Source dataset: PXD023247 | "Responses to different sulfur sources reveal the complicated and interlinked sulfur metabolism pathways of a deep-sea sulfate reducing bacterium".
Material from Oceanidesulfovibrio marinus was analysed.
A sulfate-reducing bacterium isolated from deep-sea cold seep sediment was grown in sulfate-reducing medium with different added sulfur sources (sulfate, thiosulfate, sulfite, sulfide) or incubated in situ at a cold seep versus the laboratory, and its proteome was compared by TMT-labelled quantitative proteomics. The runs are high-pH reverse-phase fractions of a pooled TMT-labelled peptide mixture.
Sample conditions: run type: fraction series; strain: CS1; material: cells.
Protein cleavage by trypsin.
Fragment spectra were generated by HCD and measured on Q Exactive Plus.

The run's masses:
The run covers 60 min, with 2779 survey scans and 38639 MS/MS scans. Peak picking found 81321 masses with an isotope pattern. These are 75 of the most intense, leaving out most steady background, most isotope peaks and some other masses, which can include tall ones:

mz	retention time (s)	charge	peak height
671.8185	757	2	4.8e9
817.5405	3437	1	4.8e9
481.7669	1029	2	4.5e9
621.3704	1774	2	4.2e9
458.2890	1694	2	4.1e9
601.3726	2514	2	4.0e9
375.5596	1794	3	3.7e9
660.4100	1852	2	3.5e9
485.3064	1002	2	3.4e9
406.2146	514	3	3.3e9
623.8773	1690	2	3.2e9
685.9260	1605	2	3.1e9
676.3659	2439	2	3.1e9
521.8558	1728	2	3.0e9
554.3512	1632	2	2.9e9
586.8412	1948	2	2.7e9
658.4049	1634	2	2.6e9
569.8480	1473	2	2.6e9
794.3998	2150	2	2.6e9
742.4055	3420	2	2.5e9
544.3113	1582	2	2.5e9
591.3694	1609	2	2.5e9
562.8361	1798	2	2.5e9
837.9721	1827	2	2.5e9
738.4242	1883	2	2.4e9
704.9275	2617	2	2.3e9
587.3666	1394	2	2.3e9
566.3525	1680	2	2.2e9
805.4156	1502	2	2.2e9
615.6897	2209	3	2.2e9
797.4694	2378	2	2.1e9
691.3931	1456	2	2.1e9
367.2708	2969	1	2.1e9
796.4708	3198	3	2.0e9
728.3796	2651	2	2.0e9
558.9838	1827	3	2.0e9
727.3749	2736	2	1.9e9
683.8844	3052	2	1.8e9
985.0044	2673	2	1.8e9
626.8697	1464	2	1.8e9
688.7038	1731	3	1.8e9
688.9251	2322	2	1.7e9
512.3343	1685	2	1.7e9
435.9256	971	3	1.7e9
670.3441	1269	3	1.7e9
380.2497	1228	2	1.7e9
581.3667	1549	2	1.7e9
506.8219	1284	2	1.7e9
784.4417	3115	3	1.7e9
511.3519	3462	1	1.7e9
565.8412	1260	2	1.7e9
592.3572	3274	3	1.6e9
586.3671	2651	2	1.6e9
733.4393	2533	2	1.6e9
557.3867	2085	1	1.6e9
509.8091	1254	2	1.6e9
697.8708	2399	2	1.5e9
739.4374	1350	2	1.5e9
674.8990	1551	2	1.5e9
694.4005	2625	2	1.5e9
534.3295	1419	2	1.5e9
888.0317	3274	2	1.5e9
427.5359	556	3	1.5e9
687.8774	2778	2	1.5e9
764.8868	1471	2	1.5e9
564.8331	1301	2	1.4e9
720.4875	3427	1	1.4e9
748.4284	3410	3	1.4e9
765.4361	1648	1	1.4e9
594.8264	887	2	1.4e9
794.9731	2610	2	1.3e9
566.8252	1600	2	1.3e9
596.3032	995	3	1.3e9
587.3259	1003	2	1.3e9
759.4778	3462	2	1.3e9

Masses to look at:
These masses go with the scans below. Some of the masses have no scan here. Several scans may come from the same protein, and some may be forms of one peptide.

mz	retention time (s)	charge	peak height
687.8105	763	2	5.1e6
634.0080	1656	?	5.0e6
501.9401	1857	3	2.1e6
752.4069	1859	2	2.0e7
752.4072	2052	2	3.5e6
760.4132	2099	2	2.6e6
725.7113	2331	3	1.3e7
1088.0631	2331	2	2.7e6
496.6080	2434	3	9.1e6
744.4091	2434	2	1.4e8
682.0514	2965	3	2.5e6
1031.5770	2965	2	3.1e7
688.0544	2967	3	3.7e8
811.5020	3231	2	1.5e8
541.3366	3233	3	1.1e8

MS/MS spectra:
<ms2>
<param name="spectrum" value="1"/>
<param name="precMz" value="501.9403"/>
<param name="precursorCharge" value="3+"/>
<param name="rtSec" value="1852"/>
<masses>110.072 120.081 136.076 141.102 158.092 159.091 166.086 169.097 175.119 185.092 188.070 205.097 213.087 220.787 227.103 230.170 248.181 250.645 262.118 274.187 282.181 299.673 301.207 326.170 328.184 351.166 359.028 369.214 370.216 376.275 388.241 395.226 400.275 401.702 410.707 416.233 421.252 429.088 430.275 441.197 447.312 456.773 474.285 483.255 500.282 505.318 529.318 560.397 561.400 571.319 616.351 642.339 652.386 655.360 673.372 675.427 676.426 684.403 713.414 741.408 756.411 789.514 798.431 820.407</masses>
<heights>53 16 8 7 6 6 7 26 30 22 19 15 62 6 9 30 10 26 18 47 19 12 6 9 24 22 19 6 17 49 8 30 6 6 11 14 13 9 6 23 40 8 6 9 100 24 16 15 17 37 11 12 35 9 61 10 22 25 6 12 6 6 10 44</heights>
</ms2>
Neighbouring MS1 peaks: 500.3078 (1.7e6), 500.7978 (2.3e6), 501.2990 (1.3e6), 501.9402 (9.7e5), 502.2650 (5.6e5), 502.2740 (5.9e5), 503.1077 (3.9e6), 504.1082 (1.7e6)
Assignment: [+229.1629]-DALSGM[+15.9949]LAPEVR [near certain]
Explained peaks:
158.09: y1-NH3+
175.12: y1+
230.17: whole tag
250.65: y4++
274.19: y2+
282.18: int LAP
326.17: int PEV
388.24: a2+
416.23: b2+
483.26: y4-NH3+
500.28: y4+
529.32: b3+
571.32: y5+
616.35: b4+
655.36: b5-H2O+
673.37: b5+
684.40: y6+
756.41: b6-CH4SO+
820.41: b6+

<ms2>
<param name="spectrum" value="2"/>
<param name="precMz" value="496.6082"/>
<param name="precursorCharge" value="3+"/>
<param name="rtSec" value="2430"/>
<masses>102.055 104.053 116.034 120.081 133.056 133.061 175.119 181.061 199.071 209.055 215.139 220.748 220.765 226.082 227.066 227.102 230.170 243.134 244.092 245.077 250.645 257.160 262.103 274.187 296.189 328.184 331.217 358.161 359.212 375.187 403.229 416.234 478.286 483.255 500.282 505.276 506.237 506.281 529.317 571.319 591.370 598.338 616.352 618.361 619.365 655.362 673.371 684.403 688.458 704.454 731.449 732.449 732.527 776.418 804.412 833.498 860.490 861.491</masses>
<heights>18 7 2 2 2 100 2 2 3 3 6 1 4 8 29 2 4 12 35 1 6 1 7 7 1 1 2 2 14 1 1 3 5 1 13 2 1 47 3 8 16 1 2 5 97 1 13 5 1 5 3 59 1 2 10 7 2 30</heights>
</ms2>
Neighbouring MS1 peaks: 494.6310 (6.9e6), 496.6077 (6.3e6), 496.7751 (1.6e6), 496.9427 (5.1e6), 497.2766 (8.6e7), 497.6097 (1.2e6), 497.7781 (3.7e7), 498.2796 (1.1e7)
Compared with scan 1, this peptide measures about 16.00 Da lighter. Recurring here: scan 1's b4+, b5+, y1+, y2+, y4+, y4++, y5+ and y6+. Moved by the same mass: that scan's b6+ to 804.41.
Assignment: [+229.1629]-DALSGMLAPEVR [very likely]
Explained peaks:
102.06: imm(E)
104.05: imm(M)
175.12: y1+
230.17: whole tag
250.65: y4++
257.16: y2-NH3+
274.19: y2+
403.23: y3+
416.23: b2+
483.26: y4-NH3+
500.28: y4+
529.32: b3+
571.32: y5+
598.34: b4-H2O+
616.35: b4+
655.36: b5-H2O+
673.37: b5+
684.40: y6+
776.42: a6+
804.41: b6+

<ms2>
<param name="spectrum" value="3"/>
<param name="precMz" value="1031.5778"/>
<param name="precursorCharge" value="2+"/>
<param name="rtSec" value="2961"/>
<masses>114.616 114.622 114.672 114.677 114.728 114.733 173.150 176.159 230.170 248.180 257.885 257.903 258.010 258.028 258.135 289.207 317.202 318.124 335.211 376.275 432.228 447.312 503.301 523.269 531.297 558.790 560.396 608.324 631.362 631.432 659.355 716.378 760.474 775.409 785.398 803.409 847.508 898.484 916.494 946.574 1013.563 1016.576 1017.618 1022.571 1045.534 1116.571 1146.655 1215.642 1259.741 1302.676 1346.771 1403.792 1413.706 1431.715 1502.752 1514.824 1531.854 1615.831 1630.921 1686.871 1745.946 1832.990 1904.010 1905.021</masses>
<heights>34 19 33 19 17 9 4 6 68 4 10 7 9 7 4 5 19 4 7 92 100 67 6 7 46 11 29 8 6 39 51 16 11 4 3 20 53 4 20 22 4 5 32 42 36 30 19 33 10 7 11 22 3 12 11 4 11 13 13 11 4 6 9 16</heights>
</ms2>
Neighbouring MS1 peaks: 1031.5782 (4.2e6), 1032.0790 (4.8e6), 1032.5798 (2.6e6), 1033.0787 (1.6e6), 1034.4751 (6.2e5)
Assignment: [+229.1629]-SDVQGSLEAVSEALAK[+229.1629] [near certain]
Explained peaks:
230.17: whole tag
289.21: a1+
317.20: b1+
376.28: y1+
432.23: b2+
447.31: y2+
503.30: a3+
531.30: b3+
560.40: y3+
631.36: a4+
631.43: y4+
659.36: b4+
716.38: b5+
760.47: y5+
775.41: a6+
785.40: b6-H2O+
803.41: b6+
847.51: y6+
898.48: b7-H2O+
916.49: b7+
946.57: y7+
1017.62: y8+
1022.57: p-H2O++
1045.53: b8+
1116.57: b9+
1146.66: y9+
1215.64: b10+
1259.74: y10+
1302.68: b11+
1346.77: y11+
1403.79: y12+
1413.71: b12-H2O+
1431.72: b12+
1502.75: b13+
1514.82: y13-NH3+
1531.85: y13+
1615.83: b14+
1630.92: y14+
1686.87: b15+
1745.95: y15+

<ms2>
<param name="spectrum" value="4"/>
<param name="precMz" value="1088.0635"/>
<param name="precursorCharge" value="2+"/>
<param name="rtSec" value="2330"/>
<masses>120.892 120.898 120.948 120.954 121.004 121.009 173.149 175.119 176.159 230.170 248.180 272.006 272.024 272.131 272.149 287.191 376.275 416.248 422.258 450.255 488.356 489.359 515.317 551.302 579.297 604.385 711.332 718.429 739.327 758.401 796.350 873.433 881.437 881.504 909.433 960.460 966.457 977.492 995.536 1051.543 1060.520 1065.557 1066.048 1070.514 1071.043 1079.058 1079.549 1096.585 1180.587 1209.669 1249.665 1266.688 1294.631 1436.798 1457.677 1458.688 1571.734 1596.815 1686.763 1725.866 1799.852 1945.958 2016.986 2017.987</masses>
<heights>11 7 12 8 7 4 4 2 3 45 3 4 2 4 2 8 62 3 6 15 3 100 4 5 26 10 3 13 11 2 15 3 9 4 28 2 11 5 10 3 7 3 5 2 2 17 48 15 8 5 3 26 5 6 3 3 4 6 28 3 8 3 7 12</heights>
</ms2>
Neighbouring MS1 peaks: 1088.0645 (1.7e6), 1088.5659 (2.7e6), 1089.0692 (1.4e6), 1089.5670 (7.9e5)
Assignment: [+229.1629]-GYEC[+57.0215]GIGLTNYNDIK[+229.1629] [near certain]
Explained peaks:
230.17: whole tag
287.19: b1+
376.28: y1+
422.26: a2+
450.26: b2+
489.36: y2+
551.30: a3+
579.30: b3+
604.39: y3+
711.33: a4+
718.43: y4+
739.33: b4+
796.35: b5+
881.44: a6+
909.43: b6+
966.46: b7+
995.54: y6+
1079.06: p-H2O++
1096.59: y7+
1180.59: b9+
1209.67: y8+
1249.67: y9-NH3+
1266.69: y9+
1294.63: b10+
1436.80: y11+
1571.73: b12+
1596.82: y12+
1686.76: b13+
1725.87: y13+
1799.85: b14+

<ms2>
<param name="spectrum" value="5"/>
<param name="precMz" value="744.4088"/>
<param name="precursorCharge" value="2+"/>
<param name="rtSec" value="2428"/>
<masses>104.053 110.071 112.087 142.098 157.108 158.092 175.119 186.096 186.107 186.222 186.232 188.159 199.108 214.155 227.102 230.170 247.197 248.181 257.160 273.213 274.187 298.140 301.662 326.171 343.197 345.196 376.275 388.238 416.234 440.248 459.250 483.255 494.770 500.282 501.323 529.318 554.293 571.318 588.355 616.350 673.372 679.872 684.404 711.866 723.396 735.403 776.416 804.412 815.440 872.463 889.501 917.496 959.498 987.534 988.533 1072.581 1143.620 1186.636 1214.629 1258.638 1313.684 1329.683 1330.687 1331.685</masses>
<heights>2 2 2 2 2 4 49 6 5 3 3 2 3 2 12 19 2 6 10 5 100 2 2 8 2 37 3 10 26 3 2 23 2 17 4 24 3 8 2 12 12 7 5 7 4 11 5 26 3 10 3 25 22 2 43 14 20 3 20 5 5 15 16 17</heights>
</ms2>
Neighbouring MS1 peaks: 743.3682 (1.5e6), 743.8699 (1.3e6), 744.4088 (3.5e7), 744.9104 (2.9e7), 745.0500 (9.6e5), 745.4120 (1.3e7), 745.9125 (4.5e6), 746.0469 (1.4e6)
The same neutral mass as scan 2, at another charge and at about the same time. The peaks in common include that scan's b4+, b5+, b6+, y1+, y2+, y4+, y5+ and y6+.
Assignment: [+229.1629]-DALSGMLAPEVR [near certain]
Explained peaks:
104.05: imm(M)
112.09: imm(R-NH3)
157.11: y1-H2O+
158.09: y1-NH3+
175.12: y1+
199.11: int PE-CO
227.10: int PE
230.17: whole tag
257.16: y2-NH3+
274.19: y2+
298.14: int APE
326.17: int PEV
345.20: b1+
388.24: a2+
416.23: b2+
483.26: y4-NH3+
500.28: y4+
501.32: a3+
529.32: b3+
554.29: y5-NH3+
571.32: y5+
588.36: a4+
616.35: b4+
673.37: b5+
684.40: y6+
735.40: p-H2O++
776.42: a6+
804.41: b6+
815.44: y7+
872.46: y8+
889.50: a7+
917.50: b7+
959.50: y9+
988.53: b8+
1072.58: y10+
1143.62: y11+
1186.64: a10+
1214.63: b10+

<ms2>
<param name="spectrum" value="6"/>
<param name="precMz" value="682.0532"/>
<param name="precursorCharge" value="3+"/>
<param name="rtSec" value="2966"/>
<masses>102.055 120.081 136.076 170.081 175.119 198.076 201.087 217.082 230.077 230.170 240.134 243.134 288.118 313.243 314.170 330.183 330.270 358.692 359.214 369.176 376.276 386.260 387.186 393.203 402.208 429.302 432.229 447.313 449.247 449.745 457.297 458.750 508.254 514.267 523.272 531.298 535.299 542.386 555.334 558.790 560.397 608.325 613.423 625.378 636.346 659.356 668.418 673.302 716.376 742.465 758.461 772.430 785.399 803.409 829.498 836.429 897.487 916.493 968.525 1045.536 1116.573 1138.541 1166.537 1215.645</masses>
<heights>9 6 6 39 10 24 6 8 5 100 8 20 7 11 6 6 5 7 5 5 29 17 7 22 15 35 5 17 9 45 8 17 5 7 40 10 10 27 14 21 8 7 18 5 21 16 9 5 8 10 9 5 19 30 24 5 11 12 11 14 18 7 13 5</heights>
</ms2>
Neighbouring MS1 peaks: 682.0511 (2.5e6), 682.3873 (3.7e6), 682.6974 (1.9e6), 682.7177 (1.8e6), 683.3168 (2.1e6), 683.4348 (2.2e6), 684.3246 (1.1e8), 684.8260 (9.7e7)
Assignment: unidentified

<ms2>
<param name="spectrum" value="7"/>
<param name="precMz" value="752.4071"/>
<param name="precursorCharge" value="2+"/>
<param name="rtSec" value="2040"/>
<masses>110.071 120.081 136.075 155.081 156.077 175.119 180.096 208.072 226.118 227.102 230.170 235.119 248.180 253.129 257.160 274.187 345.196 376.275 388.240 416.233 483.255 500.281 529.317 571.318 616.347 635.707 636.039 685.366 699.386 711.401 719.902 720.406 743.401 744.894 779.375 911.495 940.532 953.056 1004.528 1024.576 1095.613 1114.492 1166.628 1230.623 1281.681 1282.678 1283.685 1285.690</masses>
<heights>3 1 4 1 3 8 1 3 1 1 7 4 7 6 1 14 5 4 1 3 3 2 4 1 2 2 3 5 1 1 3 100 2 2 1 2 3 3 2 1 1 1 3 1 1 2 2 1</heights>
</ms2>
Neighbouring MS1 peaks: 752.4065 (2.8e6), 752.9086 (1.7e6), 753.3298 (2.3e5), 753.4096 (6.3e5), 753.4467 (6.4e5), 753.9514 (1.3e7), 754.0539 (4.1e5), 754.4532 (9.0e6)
Same neutral mass as scan 1, in a different charge state, but 3 min later. The peaks in common include that scan's b2+, b3+, b4+, y1+, y2+, y4+ and y5+.
Assignment: [+229.1629]-DALSGM[+15.9949]LAPEVR [near certain]
Explained peaks:
175.12: y1+
230.17: whole tag
257.16: y2-NH3+
274.19: y2+
345.20: b1+
388.24: a2+
416.23: b2+
483.26: y4-NH3+
500.28: y4+
529.32: b3+
571.32: y5+
616.35: b4+
720.41: p-CH4SO++
743.40: p-H2O++
911.50: y9-CH4SO+
940.53: b8-CH4SO+
1004.53: b8+
1024.58: y10-CH4SO+
1095.61: y11-CH4SO+
1166.63: b10-CH4SO+
1230.62: b10+

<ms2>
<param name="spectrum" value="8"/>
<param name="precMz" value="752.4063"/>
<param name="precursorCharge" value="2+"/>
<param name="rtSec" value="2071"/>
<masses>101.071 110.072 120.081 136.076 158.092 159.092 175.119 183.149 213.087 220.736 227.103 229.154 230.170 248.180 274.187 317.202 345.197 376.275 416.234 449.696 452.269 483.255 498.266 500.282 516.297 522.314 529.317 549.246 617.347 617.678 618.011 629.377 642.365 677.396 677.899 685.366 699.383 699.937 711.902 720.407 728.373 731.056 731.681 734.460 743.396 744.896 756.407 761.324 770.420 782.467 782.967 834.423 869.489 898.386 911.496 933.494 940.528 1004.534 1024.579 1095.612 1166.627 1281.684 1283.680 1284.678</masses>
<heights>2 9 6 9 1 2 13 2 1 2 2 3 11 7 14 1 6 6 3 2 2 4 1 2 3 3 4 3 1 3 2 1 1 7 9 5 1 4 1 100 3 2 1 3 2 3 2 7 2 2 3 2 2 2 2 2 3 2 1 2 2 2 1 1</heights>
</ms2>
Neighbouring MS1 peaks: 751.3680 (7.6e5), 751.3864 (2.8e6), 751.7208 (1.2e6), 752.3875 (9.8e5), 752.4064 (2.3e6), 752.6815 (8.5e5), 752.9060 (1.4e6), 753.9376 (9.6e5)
The same neutral mass as scan 1, at another charge, but 4 min later. Shared peaks include that scan's b2+, b3+, y1+, y2+ and y4+.
Assignment: [+229.1629]-DALSGM[+15.9949]LAPEVR [near certain]
Explained peaks:
158.09: y1-NH3+
175.12: y1+
230.17: whole tag
274.19: y2+
317.20: a1+
345.20: b1+
416.23: b2+
483.26: y4-NH3+
500.28: y4+
529.32: b3+
720.41: p-CH4SO++
743.40: p-H2O++
756.41: b6-CH4SO+
869.49: b7-CH4SO+
911.50: y9-CH4SO+
933.49: b7+
940.53: b8-CH4SO+
1004.53: b8+
1024.58: y10-CH4SO+
1095.61: y11-CH4SO+
1166.63: b10-CH4SO+

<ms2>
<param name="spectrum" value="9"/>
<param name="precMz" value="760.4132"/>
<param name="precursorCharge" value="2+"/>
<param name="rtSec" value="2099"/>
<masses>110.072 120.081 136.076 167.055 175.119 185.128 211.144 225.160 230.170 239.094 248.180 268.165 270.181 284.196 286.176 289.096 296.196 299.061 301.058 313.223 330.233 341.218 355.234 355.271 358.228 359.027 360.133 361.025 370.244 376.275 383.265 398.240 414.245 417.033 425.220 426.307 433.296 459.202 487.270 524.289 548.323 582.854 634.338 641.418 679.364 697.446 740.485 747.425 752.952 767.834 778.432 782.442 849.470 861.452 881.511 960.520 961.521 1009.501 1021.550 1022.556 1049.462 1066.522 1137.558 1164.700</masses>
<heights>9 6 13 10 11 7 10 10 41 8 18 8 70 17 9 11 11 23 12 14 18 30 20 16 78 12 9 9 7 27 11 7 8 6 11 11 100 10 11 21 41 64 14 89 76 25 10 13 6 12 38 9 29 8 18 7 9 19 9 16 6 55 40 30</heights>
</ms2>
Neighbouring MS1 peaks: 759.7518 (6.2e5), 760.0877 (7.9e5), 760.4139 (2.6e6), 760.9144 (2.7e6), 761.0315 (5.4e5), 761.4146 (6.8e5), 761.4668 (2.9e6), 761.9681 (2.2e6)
Assignment: VGIIAGC[+57.0215]AVMDGK[+229.1629] [near certain]
Explained peaks:
230.17: whole tag
270.18: b3+
284.20: int GII
289.10: int AGC[+57.0215]
355.23: int GIIA
355.27: a4+
360.13: int AGC[+57.0215]A
376.28: y1+
383.27: b4+
433.30: y2+
548.32: y3+
679.36: y4+
778.43: y5+
849.47: y6+
1009.50: y7+
1066.52: y8+
1137.56: y9+

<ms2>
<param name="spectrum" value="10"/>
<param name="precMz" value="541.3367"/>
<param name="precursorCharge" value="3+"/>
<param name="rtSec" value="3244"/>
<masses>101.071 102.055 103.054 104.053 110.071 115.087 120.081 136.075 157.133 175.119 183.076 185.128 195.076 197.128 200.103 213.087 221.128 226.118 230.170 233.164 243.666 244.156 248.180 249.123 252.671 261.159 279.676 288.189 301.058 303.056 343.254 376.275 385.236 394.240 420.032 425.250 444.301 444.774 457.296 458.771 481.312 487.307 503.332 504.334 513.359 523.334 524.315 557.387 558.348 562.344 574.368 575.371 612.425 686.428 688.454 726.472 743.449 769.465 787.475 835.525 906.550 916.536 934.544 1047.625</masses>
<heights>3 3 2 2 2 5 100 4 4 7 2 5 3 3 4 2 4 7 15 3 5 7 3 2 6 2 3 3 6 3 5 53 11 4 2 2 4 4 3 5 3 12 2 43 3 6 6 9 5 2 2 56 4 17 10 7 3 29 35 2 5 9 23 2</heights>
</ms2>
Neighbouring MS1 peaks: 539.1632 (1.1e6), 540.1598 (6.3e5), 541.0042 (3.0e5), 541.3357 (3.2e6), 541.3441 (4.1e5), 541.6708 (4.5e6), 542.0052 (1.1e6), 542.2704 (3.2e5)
Assignment: [+229.1629]-ITLETFLAQK[+229.1629] [near certain]
Explained peaks:
101.07: imm(Q)
102.06: imm(E)
120.08: imm(F)
157.13: int LA-CO
185.13: int LA
200.10: int AQ
221.13: int TF-CO
230.17: whole tag
233.16: int FL-CO
244.16: y2-NH3++
249.12: int TF
252.67: y2++
261.16: int FL
279.68: y3-NH3++
288.19: y3++
343.25: b1+
376.28: y1+
444.30: b2+
487.31: y2-NH3+
504.33: y2+
557.39: b3+
558.35: y3-NH3+
575.37: y3+
686.43: b4+
688.45: y4+
769.47: b5-H2O+
787.48: b5+
835.53: y5+
906.55: a6+
916.54: b6-H2O+
934.54: b6+
1047.63: b7+

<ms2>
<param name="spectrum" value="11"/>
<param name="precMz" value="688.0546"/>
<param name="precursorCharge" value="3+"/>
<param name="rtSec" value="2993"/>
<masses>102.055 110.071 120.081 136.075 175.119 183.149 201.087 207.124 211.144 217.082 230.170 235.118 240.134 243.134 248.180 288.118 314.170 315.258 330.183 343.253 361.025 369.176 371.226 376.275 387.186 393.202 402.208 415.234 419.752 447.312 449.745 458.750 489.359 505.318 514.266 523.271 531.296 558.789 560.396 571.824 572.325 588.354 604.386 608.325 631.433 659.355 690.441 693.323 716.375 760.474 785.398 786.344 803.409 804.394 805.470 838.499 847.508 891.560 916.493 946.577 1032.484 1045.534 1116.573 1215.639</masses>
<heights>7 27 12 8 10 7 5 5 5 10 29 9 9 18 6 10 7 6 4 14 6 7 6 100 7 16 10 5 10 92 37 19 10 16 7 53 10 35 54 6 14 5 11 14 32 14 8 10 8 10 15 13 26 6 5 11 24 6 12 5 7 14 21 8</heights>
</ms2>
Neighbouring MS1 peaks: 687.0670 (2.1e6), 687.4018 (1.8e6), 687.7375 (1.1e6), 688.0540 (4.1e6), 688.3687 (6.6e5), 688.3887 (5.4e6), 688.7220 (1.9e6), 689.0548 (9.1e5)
Same neutral mass as scan 3, in a different charge state. Shared peaks include that scan's b10+, y1+, y2+, y3+, y4+, y5+, y6+ and y7+.
Assignment: [+229.1629]-SDVQGSLEAVSEALAK[+229.1629] [near certain]
Explained peaks:
102.06: imm(E)
201.09: int EA
217.08: int SE
230.17: whole tag
243.13: int LE
288.12: int SEA
314.17: int LEA
376.28: y1+
387.19: int GSLE
447.31: y2+
531.30: b3+
560.40: y3+
631.43: y4+
659.36: b4+
716.38: b5+
760.47: y5+
785.40: b6-H2O+
803.41: b6+
847.51: y6+
916.49: b7+
946.58: y7+
1045.53: b8+
1116.57: b9+
1215.64: b10+

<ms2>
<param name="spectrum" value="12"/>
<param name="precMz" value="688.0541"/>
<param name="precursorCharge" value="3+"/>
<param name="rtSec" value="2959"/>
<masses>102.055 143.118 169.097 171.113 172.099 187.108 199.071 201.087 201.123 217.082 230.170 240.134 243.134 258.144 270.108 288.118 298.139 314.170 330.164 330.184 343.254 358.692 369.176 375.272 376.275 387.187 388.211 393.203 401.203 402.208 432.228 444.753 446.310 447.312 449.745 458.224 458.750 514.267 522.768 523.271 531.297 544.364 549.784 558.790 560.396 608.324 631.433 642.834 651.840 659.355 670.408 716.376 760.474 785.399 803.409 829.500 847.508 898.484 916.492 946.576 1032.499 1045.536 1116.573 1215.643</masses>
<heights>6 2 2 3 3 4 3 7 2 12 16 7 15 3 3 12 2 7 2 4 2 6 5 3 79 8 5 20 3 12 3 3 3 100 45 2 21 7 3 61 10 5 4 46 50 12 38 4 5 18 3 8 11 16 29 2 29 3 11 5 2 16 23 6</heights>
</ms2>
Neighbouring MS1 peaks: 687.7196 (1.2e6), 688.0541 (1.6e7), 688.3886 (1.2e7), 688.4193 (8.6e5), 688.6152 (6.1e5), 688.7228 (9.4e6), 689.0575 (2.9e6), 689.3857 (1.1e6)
The same neutral mass as scan 3, at another charge and at about the same time. Recurring here: that scan's b10+, y1+, y2+, y3+, y4+, y5+, y6+ and y7+.
Assignment: [+229.1629]-SDVQGSLEAVSEALAK[+229.1629] [near certain]
Explained peaks:
102.06: imm(E)
143.12: int AV-CO
169.10: int VS-H2O
171.11: int AV
187.11: int VS
199.07: int SE-H2O
201.09: int EA
201.12: int SL
217.08: int SE
230.17: whole tag
240.13: int GSL-H2O
243.13: int LE
258.14: int GSL
270.11: int SEA-H2O
288.12: int SEA
314.17: int LEA
330.16: int SLE
376.28: y1+
387.19: int GSLE
401.20: int SLEA
432.23: b2+
447.31: y2+
531.30: b3+
560.40: y3+
631.43: y4+
659.36: b4+
716.38: b5+
760.47: y5+
785.40: b6-H2O+
803.41: b6+
829.50: y6-H2O+
847.51: y6+
898.48: b7-H2O+
916.49: b7+
946.58: y7+
1045.54: b8+
1116.57: b9+
1215.64: b10+

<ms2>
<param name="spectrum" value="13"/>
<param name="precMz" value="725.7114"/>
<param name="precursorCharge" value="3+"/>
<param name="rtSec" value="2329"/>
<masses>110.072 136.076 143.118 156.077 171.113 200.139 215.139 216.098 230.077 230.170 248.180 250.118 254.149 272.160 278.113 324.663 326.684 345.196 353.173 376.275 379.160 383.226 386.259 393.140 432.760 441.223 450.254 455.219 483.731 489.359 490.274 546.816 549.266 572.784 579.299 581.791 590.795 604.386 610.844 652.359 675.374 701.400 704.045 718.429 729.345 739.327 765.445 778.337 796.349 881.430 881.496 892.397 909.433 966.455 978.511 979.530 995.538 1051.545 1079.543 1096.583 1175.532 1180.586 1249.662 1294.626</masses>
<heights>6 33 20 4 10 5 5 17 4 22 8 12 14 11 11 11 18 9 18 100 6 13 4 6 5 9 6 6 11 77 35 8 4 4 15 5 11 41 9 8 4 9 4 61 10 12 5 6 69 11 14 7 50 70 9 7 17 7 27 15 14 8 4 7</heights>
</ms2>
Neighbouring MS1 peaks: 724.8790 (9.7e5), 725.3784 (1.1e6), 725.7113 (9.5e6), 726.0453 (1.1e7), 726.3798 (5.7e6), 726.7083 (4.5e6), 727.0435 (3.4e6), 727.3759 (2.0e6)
Same neutral mass as scan 4, in a different charge state and at about the same time. Recurring here: scan 4's b9+, b10+, y1+, y2+, y3+, y4+, y6+ and y7+.
Assignment: [+229.1629]-GYEC[+57.0215]GIGLTNYNDIK[+229.1629] [near certain]
Explained peaks:
136.08: imm(Y)
143.12: int GI-CO
171.11: int GI
215.14: int LT
216.10: int TN
230.08: int ND
230.17: whole tag
250.12: int NY-CO
254.15: int GLT-H2O
272.16: int GLT
278.11: int NY
376.28: y1+
379.16: int TNY
393.14: int YND
450.25: b2+
489.36: y2+
579.30: b3+
604.39: y3+
701.40: y4-NH3+
718.43: y4+
739.33: b4+
778.34: b5-H2O+
796.35: b5+
881.50: y5+
909.43: b6+
966.46: b7+
978.51: y6-NH3+
995.54: y6+
1051.55: a8+
1079.54: b8+
1096.58: y7+
1180.59: b9+
1249.66: y9-NH3+
1294.63: b10+

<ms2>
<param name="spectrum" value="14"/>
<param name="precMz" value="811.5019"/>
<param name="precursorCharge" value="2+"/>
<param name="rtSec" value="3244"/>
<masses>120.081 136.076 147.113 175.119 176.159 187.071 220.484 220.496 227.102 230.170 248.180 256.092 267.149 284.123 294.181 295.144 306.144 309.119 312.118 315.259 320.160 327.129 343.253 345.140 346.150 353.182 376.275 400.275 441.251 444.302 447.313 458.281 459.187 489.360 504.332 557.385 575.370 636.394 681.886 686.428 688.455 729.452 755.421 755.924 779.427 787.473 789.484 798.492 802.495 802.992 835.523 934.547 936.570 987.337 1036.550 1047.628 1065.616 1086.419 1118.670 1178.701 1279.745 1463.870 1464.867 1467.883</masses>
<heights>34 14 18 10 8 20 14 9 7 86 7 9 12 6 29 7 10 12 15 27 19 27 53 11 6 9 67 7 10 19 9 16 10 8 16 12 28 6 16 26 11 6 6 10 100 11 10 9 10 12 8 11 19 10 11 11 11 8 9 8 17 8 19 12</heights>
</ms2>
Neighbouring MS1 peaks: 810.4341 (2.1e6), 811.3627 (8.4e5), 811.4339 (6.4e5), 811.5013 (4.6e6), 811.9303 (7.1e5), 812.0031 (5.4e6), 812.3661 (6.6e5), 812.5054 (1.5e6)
The same neutral mass as scan 10, at another charge and at about the same time. Recurring here: that scan's b5+, b6+, b7+, y1+, y2+, y3+, y4+ and y5+.
Assignment: [+229.1629]-ITLETFLAQK[+229.1629] [near certain]
Explained peaks:
120.08: imm(F)
230.17: whole tag
315.26: a1+
343.25: b1+
376.28: y1+
444.30: b2+
504.33: y2+
557.39: b3+
575.37: y3+
686.43: b4+
688.46: y4+
787.47: b5+
802.50: p-H2O++
802.99: p-NH3++
835.52: y5+
934.55: b6+
936.57: y6+
1047.63: b7+
1065.62: y7+
1118.67: b8+
1178.70: y8+
1279.75: y9+

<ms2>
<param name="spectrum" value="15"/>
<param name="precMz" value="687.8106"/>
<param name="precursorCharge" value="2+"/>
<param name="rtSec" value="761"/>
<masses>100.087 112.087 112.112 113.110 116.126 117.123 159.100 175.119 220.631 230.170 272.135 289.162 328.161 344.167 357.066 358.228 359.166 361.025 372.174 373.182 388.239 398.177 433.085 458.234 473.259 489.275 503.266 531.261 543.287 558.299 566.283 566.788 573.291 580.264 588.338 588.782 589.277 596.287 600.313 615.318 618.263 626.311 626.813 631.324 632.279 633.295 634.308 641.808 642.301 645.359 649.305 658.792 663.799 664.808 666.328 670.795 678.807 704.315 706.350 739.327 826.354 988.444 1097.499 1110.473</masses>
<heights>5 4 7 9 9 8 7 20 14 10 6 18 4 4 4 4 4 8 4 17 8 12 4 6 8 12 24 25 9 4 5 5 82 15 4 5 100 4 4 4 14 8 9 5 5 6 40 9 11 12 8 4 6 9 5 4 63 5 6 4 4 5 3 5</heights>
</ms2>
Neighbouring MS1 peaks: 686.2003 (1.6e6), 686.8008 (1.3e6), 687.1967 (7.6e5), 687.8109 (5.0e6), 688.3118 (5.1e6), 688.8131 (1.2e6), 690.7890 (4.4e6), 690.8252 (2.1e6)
Assignment: no reliable match

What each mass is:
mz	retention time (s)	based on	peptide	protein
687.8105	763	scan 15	unassigned	-
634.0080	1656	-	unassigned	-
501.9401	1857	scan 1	[+229.1629]-DALSGM[+15.9949]LAPEVR	infB
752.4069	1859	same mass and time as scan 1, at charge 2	[+229.1629]-DALSGM[+15.9949]LAPEVR	infB
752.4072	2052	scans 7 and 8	[+229.1629]-DALSGM[+15.9949]LAPEVR	infB
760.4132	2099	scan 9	VGIIAGC[+57.0215]AVMDGK[+229.1629]	infB
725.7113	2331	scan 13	[+229.1629]-GYEC[+57.0215]GIGLTNYNDIK[+229.1629]	infB
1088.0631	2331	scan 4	[+229.1629]-GYEC[+57.0215]GIGLTNYNDIK[+229.1629]	infB
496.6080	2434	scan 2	[+229.1629]-DALSGMLAPEVR	infB
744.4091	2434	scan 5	[+229.1629]-DALSGMLAPEVR	infB
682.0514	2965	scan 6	unassigned	-
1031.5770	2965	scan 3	[+229.1629]-SDVQGSLEAVSEALAK[+229.1629]	infB
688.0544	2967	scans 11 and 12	[+229.1629]-SDVQGSLEAVSEALAK[+229.1629]	infB
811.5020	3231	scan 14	[+229.1629]-ITLETFLAQK[+229.1629]	infB
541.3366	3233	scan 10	[+229.1629]-ITLETFLAQK[+229.1629]	infB

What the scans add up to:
- Scans 1, 2, 3, 4, 5, 7, 8, 9, 10, 11, 12, 13 and 14: 5 peptides of Translation initiation factor IF-2 (infB, A0A6P1ZGM7). These scans cover residues 758-767, 781-796, 866-877, 895-907 and 944-958 of its 976 residues.